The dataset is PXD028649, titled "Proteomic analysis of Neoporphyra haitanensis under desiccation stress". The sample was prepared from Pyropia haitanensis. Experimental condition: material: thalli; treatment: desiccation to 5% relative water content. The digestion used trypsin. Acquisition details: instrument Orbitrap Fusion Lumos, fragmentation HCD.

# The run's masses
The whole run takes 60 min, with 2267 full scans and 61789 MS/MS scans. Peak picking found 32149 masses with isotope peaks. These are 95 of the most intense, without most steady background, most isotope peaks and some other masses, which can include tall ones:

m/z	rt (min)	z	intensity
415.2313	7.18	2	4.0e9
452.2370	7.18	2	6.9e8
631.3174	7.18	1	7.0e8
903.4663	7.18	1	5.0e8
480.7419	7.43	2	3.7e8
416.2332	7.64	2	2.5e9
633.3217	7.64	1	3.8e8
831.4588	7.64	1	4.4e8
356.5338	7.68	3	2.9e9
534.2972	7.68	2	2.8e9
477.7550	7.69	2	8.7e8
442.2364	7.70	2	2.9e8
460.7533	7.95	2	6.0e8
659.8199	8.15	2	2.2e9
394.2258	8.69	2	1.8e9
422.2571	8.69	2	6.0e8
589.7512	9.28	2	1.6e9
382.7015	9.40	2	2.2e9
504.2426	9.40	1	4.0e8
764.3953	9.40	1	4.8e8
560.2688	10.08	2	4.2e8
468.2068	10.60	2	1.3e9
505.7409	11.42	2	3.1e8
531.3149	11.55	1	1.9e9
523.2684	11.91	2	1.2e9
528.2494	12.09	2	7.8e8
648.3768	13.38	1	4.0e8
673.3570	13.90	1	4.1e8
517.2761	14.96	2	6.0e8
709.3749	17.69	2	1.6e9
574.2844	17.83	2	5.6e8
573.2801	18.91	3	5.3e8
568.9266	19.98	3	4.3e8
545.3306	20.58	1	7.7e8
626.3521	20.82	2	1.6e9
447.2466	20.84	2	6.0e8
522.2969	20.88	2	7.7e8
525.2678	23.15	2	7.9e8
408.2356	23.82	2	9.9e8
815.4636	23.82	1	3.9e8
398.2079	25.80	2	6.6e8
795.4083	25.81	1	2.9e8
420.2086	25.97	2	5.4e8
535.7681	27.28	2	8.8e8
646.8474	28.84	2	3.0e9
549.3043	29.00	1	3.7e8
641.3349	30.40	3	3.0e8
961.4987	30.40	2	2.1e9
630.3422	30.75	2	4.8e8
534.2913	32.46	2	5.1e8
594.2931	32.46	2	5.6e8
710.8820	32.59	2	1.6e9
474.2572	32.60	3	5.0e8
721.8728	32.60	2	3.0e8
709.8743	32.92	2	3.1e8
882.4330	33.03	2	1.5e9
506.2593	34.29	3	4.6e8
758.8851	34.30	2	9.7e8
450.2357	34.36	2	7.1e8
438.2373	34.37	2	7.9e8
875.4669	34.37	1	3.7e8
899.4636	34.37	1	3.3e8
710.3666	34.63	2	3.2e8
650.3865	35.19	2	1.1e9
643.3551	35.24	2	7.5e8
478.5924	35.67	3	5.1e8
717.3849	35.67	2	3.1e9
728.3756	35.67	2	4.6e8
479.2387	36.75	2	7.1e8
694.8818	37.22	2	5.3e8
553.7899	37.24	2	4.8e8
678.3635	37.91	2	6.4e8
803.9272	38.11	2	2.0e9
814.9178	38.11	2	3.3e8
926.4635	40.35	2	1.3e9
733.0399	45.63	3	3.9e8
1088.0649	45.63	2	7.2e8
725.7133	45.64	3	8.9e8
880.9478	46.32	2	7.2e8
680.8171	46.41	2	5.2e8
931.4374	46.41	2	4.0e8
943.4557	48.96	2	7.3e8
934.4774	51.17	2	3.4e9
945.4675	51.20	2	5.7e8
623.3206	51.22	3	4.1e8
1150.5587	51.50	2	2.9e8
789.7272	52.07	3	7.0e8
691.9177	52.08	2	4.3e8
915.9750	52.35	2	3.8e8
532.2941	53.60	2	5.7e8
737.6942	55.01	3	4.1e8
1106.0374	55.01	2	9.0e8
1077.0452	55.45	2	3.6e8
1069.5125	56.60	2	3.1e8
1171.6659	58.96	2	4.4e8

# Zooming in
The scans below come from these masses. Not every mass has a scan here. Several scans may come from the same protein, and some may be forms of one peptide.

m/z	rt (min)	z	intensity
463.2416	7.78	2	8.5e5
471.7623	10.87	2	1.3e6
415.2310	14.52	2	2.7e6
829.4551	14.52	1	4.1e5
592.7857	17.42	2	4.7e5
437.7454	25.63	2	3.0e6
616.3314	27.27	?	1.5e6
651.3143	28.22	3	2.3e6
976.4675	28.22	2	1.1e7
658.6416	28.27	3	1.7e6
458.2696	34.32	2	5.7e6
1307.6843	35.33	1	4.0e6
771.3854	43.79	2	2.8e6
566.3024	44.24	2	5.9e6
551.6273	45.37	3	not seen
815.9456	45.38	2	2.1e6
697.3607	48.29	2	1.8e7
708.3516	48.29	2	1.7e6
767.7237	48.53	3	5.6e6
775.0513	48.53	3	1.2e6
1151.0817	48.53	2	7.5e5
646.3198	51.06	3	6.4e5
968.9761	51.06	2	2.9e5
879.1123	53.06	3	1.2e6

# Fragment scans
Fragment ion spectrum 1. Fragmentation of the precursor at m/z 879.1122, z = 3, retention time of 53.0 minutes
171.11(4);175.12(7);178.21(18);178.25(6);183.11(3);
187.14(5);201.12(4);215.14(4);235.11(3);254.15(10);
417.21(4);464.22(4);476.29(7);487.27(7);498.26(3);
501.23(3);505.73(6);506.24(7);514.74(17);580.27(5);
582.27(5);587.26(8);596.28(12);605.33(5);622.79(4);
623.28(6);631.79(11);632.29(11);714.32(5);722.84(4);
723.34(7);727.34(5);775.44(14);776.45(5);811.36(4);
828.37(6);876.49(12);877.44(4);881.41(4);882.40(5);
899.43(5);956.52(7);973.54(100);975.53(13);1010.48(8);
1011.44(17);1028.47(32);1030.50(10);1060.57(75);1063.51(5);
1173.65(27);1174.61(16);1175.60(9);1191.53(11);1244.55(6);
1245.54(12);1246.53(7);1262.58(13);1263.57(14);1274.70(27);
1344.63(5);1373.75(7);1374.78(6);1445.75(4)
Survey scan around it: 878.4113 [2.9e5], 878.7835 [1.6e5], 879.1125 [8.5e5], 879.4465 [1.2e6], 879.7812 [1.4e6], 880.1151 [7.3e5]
Top candidate: QWGHAFTAEYAVTLSPTGLEVSLR as its M+2 isotope, strong, 85%
From: Uncharacterized protein (I4F81_006962, A0ACC3C373, Pyropia yezoensis)
What each peak is:
175.12  y(1)
498.26  internal PTGLE
505.73  b(9)-H2O++
514.74  b(9)++
580.27  b(5)
587.26  b(10)-H2O++
596.28  b(10)++
622.79  b(11)-H2O++
623.28  b(11)-NH3++
631.79  b(11)++
632.29  b(11)++ iso1
722.84  b(13)-H2O++
723.34  b(13)-NH3++
727.34  b(6)
811.36  b(7)-NH3
828.37  b(7)
881.41  b(8)-H2O
882.40  b(8)-NH3
899.43  b(8)
1010.48  b(9)-H2O
1011.44  b(9)-NH3
1028.47  b(9)
1191.53  b(10)
1244.55  b(11)-H2O
1245.54  b(11)-NH3
1262.58  b(11)
1344.63  b(12)-NH3

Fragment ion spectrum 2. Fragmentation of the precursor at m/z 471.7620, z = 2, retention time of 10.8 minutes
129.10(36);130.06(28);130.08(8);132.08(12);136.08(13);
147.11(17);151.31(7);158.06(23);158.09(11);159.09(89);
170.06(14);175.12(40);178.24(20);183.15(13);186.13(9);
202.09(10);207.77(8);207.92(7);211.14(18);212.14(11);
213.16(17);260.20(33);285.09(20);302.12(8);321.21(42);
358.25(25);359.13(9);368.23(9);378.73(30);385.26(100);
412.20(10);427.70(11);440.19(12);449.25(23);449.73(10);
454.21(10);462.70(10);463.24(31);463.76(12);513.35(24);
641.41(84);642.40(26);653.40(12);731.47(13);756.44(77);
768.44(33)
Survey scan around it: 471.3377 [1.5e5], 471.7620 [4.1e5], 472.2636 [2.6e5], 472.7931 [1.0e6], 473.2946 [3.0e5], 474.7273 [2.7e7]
Top candidate: WDGAKPIR, strong, 90%
From: Uncharacterized protein (I4F81_006962, A0ACC3C373, Pyropia yezoensis)
What each peak is:
159.09  imm(W)
175.12  y(1)
183.15  internal PI-CO
211.14  internal PI
302.12  b(2)
321.21  y(6)++
359.13  b(3)
368.23  y(3)-NH3
378.73  y(7)++
385.26  y(3)
463.24  parent-NH3++
513.35  y(4)
641.41  y(6)
756.44  y(7)

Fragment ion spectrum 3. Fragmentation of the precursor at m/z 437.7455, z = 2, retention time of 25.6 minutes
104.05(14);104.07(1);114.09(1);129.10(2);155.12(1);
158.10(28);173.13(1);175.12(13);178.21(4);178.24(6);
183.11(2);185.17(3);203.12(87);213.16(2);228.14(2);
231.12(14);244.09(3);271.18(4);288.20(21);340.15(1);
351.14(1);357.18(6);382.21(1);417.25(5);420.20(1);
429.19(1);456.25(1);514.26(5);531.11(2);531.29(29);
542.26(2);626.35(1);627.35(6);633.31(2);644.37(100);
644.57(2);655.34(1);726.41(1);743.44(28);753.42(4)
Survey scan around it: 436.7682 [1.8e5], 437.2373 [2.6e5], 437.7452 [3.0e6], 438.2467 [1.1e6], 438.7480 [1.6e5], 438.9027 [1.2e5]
Top candidate: MVLNEIR, very strong, 99%
From: Uncharacterized protein (I4F81_010588, A0ACC3CE24, Pyropia yezoensis)
What each peak is:
104.05  imm(M)
175.12  y(1)
185.17  internal VL-CO
203.12  a(2)
213.16  internal VL
228.14  internal LN
231.12  b(2)
244.09  internal NE
271.18  y(2)-NH3
288.20  y(2)
357.18  internal LNE
417.25  y(3)
514.26  y(4)-NH3
531.29  y(4)
627.35  y(5)-NH3
644.37  y(5)
743.44  y(6)

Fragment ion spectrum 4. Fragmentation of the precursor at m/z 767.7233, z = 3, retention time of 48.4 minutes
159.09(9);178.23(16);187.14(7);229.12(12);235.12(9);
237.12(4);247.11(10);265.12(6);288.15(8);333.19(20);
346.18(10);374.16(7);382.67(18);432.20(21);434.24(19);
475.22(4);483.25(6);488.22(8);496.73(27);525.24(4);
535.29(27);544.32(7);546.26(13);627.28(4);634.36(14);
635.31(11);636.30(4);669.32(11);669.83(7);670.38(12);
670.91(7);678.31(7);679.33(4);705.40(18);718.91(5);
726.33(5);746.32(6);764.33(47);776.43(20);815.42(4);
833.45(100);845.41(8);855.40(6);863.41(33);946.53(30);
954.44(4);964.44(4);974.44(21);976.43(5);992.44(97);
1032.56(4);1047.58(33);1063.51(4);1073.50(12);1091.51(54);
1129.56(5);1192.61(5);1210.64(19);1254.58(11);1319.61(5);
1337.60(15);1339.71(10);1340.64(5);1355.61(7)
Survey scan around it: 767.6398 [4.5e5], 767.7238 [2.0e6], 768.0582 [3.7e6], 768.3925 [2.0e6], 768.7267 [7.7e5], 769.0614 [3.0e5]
Top candidate: HPASNQEVEVYTLGAAVTTWK, very strong, 99%
From: Uncharacterized protein (I4F81_006962, A0ACC3C373, Pyropia yezoensis)
What each peak is:
159.09  imm(W)
229.12  internal EV
235.12  b(2)
237.12  internal YT-CO
247.11  internal YT-H2O
265.12  internal YT
288.15  b(3)-H2O
333.19  y(2)
374.16  b(7)-NH3++
382.67  b(7)++
432.20  b(8)++
434.24  y(3)
488.22  b(9)-NH3++
496.73  b(9)++
535.29  y(4)
546.26  b(10)++
634.36  y(5)
669.32  b(12)-H2O++
678.31  b(12)++
705.40  y(6)
726.33  b(13)-NH3++
746.32  b(7)-H2O
764.33  b(7)
776.43  y(7)
833.45  y(8)
863.41  b(8)
946.53  y(9)
974.44  b(9)-H2O
992.44  b(9)
1047.58  y(10)
1073.50  b(10)-H2O
1091.51  b(10)
1210.64  y(11)
1254.58  b(11)
1337.60  b(12)-H2O
1355.61  b(12)

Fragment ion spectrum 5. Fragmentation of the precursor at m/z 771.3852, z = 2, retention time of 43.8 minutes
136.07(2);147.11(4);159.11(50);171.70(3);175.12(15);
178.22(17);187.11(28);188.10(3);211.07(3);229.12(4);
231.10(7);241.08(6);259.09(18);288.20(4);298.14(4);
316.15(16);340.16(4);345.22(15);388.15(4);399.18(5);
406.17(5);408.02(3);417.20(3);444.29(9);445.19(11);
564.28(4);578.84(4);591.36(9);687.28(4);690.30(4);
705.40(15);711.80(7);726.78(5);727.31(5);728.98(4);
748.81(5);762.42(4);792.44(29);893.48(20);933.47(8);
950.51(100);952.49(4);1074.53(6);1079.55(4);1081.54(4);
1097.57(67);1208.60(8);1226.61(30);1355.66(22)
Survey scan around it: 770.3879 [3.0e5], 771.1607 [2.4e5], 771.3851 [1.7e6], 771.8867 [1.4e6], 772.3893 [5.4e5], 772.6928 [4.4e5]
Top candidate: SVEEFGTSNFVGLR, very strong, 99%
From: Uncharacterized protein (I4F81_004247, A0ACC3BW10, Pyropia yezoensis)
What each peak is:
159.11  a(2)
175.12  y(1)
187.11  b(2)
229.12  internal VE
231.10  internal EE-CO
241.08  internal EE-H2O
259.09  internal EE
288.20  y(2)
298.14  b(3)-H2O
316.15  b(3)
345.22  y(3)
417.20  a(4)
444.29  y(4)
445.19  b(4)
591.36  y(5)
705.40  y(6)
792.44  y(7)
893.48  y(8)
933.47  y(9)-NH3
950.51  y(9)
1079.55  y(10)-H2O
1097.57  y(10)
1208.60  y(11)-H2O
1226.61  y(11)
1355.66  y(12)

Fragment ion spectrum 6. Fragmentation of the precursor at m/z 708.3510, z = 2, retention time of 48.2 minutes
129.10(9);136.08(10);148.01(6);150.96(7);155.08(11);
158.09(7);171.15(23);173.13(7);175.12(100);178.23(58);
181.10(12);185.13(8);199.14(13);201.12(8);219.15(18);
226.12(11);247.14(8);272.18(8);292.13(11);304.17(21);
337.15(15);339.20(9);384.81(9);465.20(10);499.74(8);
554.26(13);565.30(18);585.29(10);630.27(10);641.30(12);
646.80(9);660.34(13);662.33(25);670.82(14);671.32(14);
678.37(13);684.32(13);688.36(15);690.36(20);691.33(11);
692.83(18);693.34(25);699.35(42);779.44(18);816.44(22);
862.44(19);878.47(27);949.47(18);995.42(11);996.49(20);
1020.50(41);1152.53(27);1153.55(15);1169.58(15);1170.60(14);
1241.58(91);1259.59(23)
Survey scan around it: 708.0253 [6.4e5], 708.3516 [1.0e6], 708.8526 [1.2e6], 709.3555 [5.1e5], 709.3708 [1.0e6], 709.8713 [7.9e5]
Top candidate: VFGVESLPFQDR plus a sodium ion in place of a proton (+21.982 Da), site not determined, strong, 90%
From: Uncharacterized protein (I4F81_006962, A0ACC3C373, Pyropia yezoensis)
What each peak is:
158.09  y(1)-NH3
175.12  y(1)
219.15  a(2)
247.14  b(2)
304.17  b(3)
554.26  b(5)
585.29  y(10)++
641.30  b(6)
662.33  y(5)
699.35  parent-H2O++
862.44  y(7)
1152.53  y(10)-NH3
1169.58  y(10)
1241.58  b(11)

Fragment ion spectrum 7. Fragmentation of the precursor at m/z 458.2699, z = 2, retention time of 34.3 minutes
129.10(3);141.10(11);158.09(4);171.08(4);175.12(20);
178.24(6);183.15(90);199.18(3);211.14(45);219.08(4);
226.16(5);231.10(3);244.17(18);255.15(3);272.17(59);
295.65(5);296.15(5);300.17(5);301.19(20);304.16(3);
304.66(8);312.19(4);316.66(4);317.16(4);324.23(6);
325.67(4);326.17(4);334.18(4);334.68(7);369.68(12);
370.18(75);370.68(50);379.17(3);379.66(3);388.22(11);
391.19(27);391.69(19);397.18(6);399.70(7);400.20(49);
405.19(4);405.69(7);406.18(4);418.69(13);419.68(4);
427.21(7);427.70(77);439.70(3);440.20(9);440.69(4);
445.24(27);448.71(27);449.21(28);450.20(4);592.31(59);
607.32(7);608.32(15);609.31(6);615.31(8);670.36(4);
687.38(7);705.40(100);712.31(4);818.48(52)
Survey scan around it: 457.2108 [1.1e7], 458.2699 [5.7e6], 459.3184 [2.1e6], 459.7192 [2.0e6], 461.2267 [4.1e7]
Top candidate: PLLFGSGPK, very strong, 99%
From: Uncharacterized protein (I4F81_004247, A0ACC3BW10, Pyropia yezoensis)
What each peak is:
129.10  y(1)-H2O
183.15  a(2)
211.14  b(2)
226.16  y(2)-H2O
244.17  y(2)
301.19  y(3)
324.23  b(3)
388.22  y(4)
445.24  y(5)
592.31  y(6)
705.40  y(7)
818.48  y(8)

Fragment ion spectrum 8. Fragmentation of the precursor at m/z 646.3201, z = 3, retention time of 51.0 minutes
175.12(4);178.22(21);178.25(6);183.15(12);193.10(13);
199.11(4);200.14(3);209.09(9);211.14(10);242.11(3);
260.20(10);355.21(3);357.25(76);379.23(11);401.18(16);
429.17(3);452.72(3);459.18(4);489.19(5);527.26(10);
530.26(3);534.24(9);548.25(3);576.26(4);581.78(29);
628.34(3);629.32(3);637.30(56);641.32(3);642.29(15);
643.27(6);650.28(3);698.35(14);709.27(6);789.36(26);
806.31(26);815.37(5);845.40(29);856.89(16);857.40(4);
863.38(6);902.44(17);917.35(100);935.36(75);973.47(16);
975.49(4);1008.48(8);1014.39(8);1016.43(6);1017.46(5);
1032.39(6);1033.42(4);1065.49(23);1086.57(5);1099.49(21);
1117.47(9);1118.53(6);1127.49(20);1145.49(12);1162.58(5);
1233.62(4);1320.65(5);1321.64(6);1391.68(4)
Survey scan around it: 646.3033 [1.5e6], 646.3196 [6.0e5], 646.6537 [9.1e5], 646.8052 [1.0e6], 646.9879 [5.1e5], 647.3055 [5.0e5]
Top candidate: GTTGTQASFLALFDGDHAK, strong, 90%
From: Uncharacterized protein (I4F81_002621, A0ACC3BPY7, Pyropia yezoensis)
What each peak is:
242.11  b(3)-H2O
355.21  y(3)
527.26  y(5)
642.29  y(6)
789.36  y(7)
902.44  y(8)
973.47  y(9)
1086.57  y(10)
1233.62  y(11)
1320.65  y(12)
1391.68  y(13)

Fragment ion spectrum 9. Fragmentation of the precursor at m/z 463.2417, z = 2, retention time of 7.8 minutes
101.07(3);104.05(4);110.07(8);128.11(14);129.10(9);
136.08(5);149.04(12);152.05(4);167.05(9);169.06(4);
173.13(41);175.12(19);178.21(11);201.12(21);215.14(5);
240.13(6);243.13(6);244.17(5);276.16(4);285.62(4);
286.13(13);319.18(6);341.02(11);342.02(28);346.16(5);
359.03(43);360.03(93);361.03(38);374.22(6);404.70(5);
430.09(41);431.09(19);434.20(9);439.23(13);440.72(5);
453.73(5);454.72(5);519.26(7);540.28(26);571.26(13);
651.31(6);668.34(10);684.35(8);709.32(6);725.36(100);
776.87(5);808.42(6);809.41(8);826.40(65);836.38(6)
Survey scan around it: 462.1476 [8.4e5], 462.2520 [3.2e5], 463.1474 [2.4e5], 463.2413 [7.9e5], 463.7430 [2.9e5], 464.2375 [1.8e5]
Top candidate: VTGQTYTR, very strong, 99%
From: Uncharacterized protein (I4F81_002621, A0ACC3BPY7, Pyropia yezoensis)
What each peak is:
101.07  imm(Q)
136.08  imm(Y)
173.13  a(2)
175.12  y(1)
201.12  b(2)
240.13  b(3)-H2O
276.16  y(2)
404.70  y(7)-H2O++
439.23  y(3)
540.28  y(4)
651.31  y(5)-NH3
668.34  y(5)
725.36  y(6)
826.40  y(7)

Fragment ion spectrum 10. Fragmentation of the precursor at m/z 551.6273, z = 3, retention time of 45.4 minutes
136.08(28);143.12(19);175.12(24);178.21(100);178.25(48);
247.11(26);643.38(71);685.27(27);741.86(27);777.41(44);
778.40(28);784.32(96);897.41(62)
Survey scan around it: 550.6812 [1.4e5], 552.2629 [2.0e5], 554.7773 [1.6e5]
Top candidate: VAGNYAADLLPNTLAK with a sodium ion in place of a proton (+21.982 Da) (unlocalised), weak, 40%
From: Uncharacterized protein (I4F81_004247, A0ACC3BW10, Pyropia yezoensis), if the peptide is right
What each peak is:
136.08  imm(Y)
143.12  a(2)
643.38  y(6)
777.41  y(15)++
784.32  b(8)
897.41  b(9)

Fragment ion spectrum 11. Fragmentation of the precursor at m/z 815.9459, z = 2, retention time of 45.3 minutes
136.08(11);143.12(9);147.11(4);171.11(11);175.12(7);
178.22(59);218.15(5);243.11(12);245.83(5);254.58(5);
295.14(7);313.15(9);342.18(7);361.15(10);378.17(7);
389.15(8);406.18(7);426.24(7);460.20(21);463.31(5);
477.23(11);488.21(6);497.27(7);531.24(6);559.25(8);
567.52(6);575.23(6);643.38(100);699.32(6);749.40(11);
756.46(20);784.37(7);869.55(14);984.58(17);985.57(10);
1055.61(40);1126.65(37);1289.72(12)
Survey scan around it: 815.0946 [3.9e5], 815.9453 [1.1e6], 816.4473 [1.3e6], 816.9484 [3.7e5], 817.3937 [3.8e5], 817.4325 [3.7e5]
Top candidate: VAGNYAADLLPNTLAK, very strong, 99%
From: Uncharacterized protein (I4F81_004247, A0ACC3BW10, Pyropia yezoensis)
What each peak is:
136.08  imm(Y)
143.12  a(2)
147.11  y(1)
171.11  b(2)
218.15  y(2)
243.11  internal AGN
295.14  internal PNT-H2O
313.15  internal PNT
342.18  b(4)
406.18  internal AGNY
426.24  internal LPNT
488.21  b(5)-NH3
497.27  internal PNTLA
559.25  b(6)-NH3
643.38  y(6)
756.46  y(7)
869.55  y(8)
984.58  y(9)
1055.61  y(10)
1126.65  y(11)
1289.72  y(12)

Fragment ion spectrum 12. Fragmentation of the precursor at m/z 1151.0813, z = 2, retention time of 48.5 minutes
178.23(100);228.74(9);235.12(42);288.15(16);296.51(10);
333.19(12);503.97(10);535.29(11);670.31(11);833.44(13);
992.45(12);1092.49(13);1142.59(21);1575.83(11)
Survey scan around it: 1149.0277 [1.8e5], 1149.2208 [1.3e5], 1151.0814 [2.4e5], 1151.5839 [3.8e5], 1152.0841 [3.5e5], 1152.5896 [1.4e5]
The same neutral mass as scan 4, at another charge and at about the same time. Recurring here: scan 4's b(2), b(9), y(2), y(4) and y(8).
Top candidate: HPASNQEVEVYTLGAAVTTWK, strong, 90%
From: Uncharacterized protein (I4F81_006962, A0ACC3C373, Pyropia yezoensis)
What each peak is:
235.12  b(2)
288.15  b(3)-H2O
333.19  y(2)
535.29  y(4)
833.44  y(8)
992.45  b(9)

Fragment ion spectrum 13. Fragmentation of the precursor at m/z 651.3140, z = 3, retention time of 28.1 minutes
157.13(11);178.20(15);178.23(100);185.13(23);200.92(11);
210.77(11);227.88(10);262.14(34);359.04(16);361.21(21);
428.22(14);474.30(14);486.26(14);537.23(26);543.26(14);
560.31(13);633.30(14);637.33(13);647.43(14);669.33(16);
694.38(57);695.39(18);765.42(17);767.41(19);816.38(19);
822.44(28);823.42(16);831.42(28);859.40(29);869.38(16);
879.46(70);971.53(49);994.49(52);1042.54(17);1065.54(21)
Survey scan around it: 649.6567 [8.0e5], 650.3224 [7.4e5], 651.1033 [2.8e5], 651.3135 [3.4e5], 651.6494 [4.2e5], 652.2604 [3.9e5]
Top candidate: LADGATGTEAADGGAGYLVDK, very strong, 99%
From: Uncharacterized protein (I4F81_006962, A0ACC3C373, Pyropia yezoensis)
What each peak is:
157.13  a(2)
185.13  b(2)
262.14  y(2)
361.21  y(3)
428.22  b(5)
633.30  y(13)++
694.38  y(6)
765.42  y(7)
816.38  b(9)
822.44  y(8)
869.38  b(10)-H2O
879.46  y(9)
994.49  y(10)
1065.54  y(11)

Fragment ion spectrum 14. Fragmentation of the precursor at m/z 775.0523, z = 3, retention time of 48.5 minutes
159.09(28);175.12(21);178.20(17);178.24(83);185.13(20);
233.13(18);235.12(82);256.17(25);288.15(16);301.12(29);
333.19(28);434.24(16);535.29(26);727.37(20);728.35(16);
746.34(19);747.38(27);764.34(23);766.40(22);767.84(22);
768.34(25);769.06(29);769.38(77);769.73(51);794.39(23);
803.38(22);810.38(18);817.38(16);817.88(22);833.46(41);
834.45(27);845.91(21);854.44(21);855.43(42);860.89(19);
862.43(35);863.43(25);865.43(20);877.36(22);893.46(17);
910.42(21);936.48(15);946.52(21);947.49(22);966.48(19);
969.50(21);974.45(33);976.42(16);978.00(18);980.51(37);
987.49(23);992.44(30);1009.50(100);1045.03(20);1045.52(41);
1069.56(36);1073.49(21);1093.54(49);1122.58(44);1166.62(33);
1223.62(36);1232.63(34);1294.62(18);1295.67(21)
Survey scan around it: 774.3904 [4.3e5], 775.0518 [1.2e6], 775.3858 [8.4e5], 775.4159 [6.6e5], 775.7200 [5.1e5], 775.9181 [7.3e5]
Top candidate: unknown

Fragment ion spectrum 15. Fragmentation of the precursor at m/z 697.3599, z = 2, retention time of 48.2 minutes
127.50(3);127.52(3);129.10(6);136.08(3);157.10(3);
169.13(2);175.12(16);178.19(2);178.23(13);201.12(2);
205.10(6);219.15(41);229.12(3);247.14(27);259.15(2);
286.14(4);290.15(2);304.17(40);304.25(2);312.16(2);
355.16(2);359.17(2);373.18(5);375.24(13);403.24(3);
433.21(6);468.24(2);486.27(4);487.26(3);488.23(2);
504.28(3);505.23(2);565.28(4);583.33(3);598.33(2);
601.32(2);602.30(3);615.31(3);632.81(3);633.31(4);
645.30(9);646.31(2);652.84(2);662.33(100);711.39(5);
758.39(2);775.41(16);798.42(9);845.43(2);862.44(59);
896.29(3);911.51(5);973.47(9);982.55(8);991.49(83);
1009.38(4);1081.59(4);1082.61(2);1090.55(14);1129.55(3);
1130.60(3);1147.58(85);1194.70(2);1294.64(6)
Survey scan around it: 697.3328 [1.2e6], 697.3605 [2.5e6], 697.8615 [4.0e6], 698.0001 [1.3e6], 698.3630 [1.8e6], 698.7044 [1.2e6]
Against scan 6, this peptide measures about 21.98 Da lighter. The peaks in common include that scan's b(2), b(3), y(1), y(5) and y(7). Moved by the same mass: that scan's y(10) to 1147.58.
Top candidate: VFGVESLPFQDR, very strong, 99%
From: Uncharacterized protein (I4F81_006962, A0ACC3C373, Pyropia yezoensis)
What each peak is:
129.10  internal GV-CO
157.10  internal GV
175.12  y(1)
201.12  internal SL
205.10  internal FG
219.15  a(2)
229.12  internal VE
247.14  b(2)
286.14  internal GVE
290.15  y(2)
304.17  b(3)
375.24  a(4)
403.24  b(4)
433.21  internal FGVE
486.27  internal LPFQ
565.28  y(4)
645.30  y(5)-NH3
662.33  y(5)
758.39  y(6)-NH3
775.41  y(6)
862.44  y(7)
973.47  y(8)-H2O
991.49  y(8)
1090.55  y(9)
1147.58  y(10)
1294.64  y(11)

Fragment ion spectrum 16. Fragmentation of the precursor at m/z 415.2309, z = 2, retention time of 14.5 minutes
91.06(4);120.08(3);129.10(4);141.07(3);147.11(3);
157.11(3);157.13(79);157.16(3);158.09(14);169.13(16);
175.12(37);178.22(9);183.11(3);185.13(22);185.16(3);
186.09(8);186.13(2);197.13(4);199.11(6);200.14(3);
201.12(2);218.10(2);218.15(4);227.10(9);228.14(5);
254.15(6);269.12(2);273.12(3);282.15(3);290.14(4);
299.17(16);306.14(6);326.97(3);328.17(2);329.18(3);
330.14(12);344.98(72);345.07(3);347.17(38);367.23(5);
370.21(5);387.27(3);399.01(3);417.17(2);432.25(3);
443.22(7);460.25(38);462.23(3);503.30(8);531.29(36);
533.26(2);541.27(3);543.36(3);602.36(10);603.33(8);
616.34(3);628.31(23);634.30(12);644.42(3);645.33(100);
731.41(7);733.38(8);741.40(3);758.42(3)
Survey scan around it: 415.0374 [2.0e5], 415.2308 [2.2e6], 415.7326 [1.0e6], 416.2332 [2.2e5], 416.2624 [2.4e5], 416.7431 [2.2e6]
Top candidate: ALNALGDR, very strong, 99%
From: Uncharacterized protein (I4F81_010588, A0ACC3CE24, Pyropia yezoensis)
What each peak is:
157.13  a(2)
158.09  y(1)-NH3
175.12  y(1)
185.13  b(2)
186.09  internal NA
200.14  internal LN-CO
228.14  internal LN
273.12  y(2)-NH3
282.15  b(3)-NH3
290.14  y(2)
299.17  b(3)
330.14  y(3)-NH3
347.17  y(3)
370.21  b(4)
443.22  y(4)-NH3
460.25  y(4)
531.29  y(5)
628.31  y(6)-NH3
645.33  y(6)
758.42  y(7)

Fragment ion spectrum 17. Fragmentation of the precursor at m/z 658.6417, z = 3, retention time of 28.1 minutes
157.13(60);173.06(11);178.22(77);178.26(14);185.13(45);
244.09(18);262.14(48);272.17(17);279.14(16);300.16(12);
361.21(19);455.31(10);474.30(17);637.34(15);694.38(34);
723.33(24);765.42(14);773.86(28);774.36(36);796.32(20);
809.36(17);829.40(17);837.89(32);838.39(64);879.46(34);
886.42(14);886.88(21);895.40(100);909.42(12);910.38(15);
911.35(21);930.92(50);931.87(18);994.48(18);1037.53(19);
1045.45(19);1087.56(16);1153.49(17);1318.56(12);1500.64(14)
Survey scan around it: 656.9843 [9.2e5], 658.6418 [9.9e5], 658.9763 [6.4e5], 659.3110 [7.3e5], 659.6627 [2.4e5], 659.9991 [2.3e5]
Relative to scan 13, the neutral mass is about 21.98 Da heavier. Shared peaks include scan 13's b(2), y(2), y(3), y(6), y(7), y(9) and y(10).
Top candidate: LADGATGTEAADGGAGYLVDK plus a sodium ion in place of a proton (+21.982 Da), site not determined, strong, 90%
From: Uncharacterized protein (I4F81_006962, A0ACC3C373, Pyropia yezoensis)
What each peak is:
157.13  a(2)
173.06  internal DG
185.13  b(2)
262.14  y(2)
300.16  b(3)
361.21  y(3)
474.30  y(4)
694.38  y(6)
723.33  y(15)++
765.42  y(7)
773.86  y(16)++
774.36  y(16)++ iso1
809.36  y(17)++
837.89  y(18)++
838.39  y(18)++ iso1
879.46  y(9)
886.88  y(19)-NH3++
895.40  y(19)++
909.42  b(10)
930.92  y(20)++
994.48  y(10)
1500.64  b(17)

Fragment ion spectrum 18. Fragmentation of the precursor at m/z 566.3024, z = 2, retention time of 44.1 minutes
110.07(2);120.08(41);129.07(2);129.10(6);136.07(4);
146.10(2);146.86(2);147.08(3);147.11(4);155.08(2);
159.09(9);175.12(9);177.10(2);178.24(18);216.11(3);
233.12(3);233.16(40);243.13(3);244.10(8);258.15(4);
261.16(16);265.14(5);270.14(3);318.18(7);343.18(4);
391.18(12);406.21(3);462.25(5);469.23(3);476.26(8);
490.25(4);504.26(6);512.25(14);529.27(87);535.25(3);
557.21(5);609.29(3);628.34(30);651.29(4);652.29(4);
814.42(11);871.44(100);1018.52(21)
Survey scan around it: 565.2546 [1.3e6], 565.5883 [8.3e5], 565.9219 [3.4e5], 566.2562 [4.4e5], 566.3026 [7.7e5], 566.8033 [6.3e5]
Top candidate: IFGWVPGAER, very strong, 99%
From: Uncharacterized protein (I4F81_010588, A0ACC3CE24, Pyropia yezoensis)
What each peak is:
120.08  imm(F)
129.07  internal GA
159.09  imm(W)
175.12  y(1)
233.16  a(2)
261.16  b(2)
265.14  y(5)++
318.18  b(3)
343.18  internal GWV
391.18  internal FGW
476.26  a(4)
490.25  internal FGWV
504.26  b(4)
512.25  y(5)-NH3
529.27  y(5)
628.34  y(6)
814.42  y(7)
871.44  y(8)
1018.52  y(9)

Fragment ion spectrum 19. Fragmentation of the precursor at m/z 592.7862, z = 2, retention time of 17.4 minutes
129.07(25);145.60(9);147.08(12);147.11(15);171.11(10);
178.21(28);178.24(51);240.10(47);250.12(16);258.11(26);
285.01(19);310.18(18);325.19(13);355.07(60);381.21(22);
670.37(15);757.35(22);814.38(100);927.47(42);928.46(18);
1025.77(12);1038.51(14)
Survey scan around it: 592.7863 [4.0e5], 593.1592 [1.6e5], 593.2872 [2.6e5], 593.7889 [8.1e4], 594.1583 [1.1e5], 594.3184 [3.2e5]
Top candidate: EQIGSSAMAYK, very strong, 99%
From: Uncharacterized protein (I4F81_002621, A0ACC3BPY7, Pyropia yezoensis)
What each peak is:
147.11  y(1)
240.10  b(2)-H2O
258.11  b(2)
381.21  y(3)
757.35  y(7)
814.38  y(8)
927.47  y(9)

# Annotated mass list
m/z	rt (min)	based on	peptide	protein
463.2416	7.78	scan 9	VTGQTYTR	Uncharacterized protein (A0ACC3BPY7)
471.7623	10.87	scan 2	WDGAKPIR	Uncharacterized protein (A0ACC3C373)
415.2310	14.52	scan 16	ALNALGDR	Uncharacterized protein (A0ACC3CE24)
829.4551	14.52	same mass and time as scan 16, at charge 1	ALNALGDR	Uncharacterized protein (A0ACC3CE24)
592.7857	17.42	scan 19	EQIGSSAMAYK	Uncharacterized protein (A0ACC3BPY7)
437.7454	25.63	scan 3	MVLNEIR	Uncharacterized protein (A0ACC3CE24)
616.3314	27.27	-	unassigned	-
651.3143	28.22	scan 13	LADGATGTEAADGGAGYLVDK	Uncharacterized protein (A0ACC3C373)
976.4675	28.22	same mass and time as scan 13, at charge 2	LADGATGTEAADGGAGYLVDK	Uncharacterized protein (A0ACC3C373)
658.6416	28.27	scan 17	LADGATGTEAADGGAGYLVDK, carrying a sodium ion in place of a proton (+21.982 Da) at an undetermined site	Uncharacterized protein (A0ACC3C373)
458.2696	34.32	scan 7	PLLFGSGPK	Uncharacterized protein (A0ACC3BW10)
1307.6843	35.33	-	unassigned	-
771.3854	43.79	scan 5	SVEEFGTSNFVGLR	Uncharacterized protein (A0ACC3BW10)
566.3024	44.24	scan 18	IFGWVPGAER	Uncharacterized protein (A0ACC3CE24)
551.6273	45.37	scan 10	VAGNYAADLLPNTLAK with a sodium ion in place of a proton (+21.982 Da) (unlocalised) (only a guess)	Uncharacterized protein (A0ACC3BW10), if the peptide is right
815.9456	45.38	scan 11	VAGNYAADLLPNTLAK	Uncharacterized protein (A0ACC3BW10)
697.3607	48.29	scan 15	VFGVESLPFQDR	Uncharacterized protein (A0ACC3C373)
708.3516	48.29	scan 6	VFGVESLPFQDR and a sodium ion in place of a proton (+21.982 Da), position not fixed by the fragments	Uncharacterized protein (A0ACC3C373)
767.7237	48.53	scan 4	HPASNQEVEVYTLGAAVTTWK	Uncharacterized protein (A0ACC3C373)
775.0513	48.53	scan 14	unassigned	-
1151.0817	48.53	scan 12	HPASNQEVEVYTLGAAVTTWK	Uncharacterized protein (A0ACC3C373)
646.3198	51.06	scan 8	GTTGTQASFLALFDGDHAK	Uncharacterized protein (A0ACC3BPY7)
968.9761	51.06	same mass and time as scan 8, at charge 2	GTTGTQASFLALFDGDHAK	Uncharacterized protein (A0ACC3BPY7)
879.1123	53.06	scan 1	QWGHAFTAEYAVTLSPTGLEVSLR as its M+2 isotope	Uncharacterized protein (A0ACC3C373)

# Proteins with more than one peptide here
- Scans 1, 2, 4, 6, 12, 13, 15 and 17: 5 peptides of Uncharacterized protein (I4F81_006962, A0ACC3C373, Pyropia yezoensis). These scans cover residues 118-138, 153-160, 216-239 and 268-300 of its 382 residues.
- Scans 3, 16 and 18: 3 peptides of Uncharacterized protein (I4F81_010588, A0ACC3CE24, Pyropia yezoensis). These scans cover residues 101-107, 114-121 and 136-145 of its 183 residues.
- Scans 5, 7 and 11: 3 peptides of Uncharacterized protein (I4F81_004247, A0ACC3BW10, Pyropia yezoensis). These scans cover residues 224-232, 282-297 and 314-327 of its 441 residues. Scan 10 may belong here too.
- Scans 8, 9 and 19: 3 peptides of Uncharacterized protein (I4F81_002621, A0ACC3BPY7, Pyropia yezoensis). These scans cover residues 269-287, 308-315 and 355-365 of its 554 residues.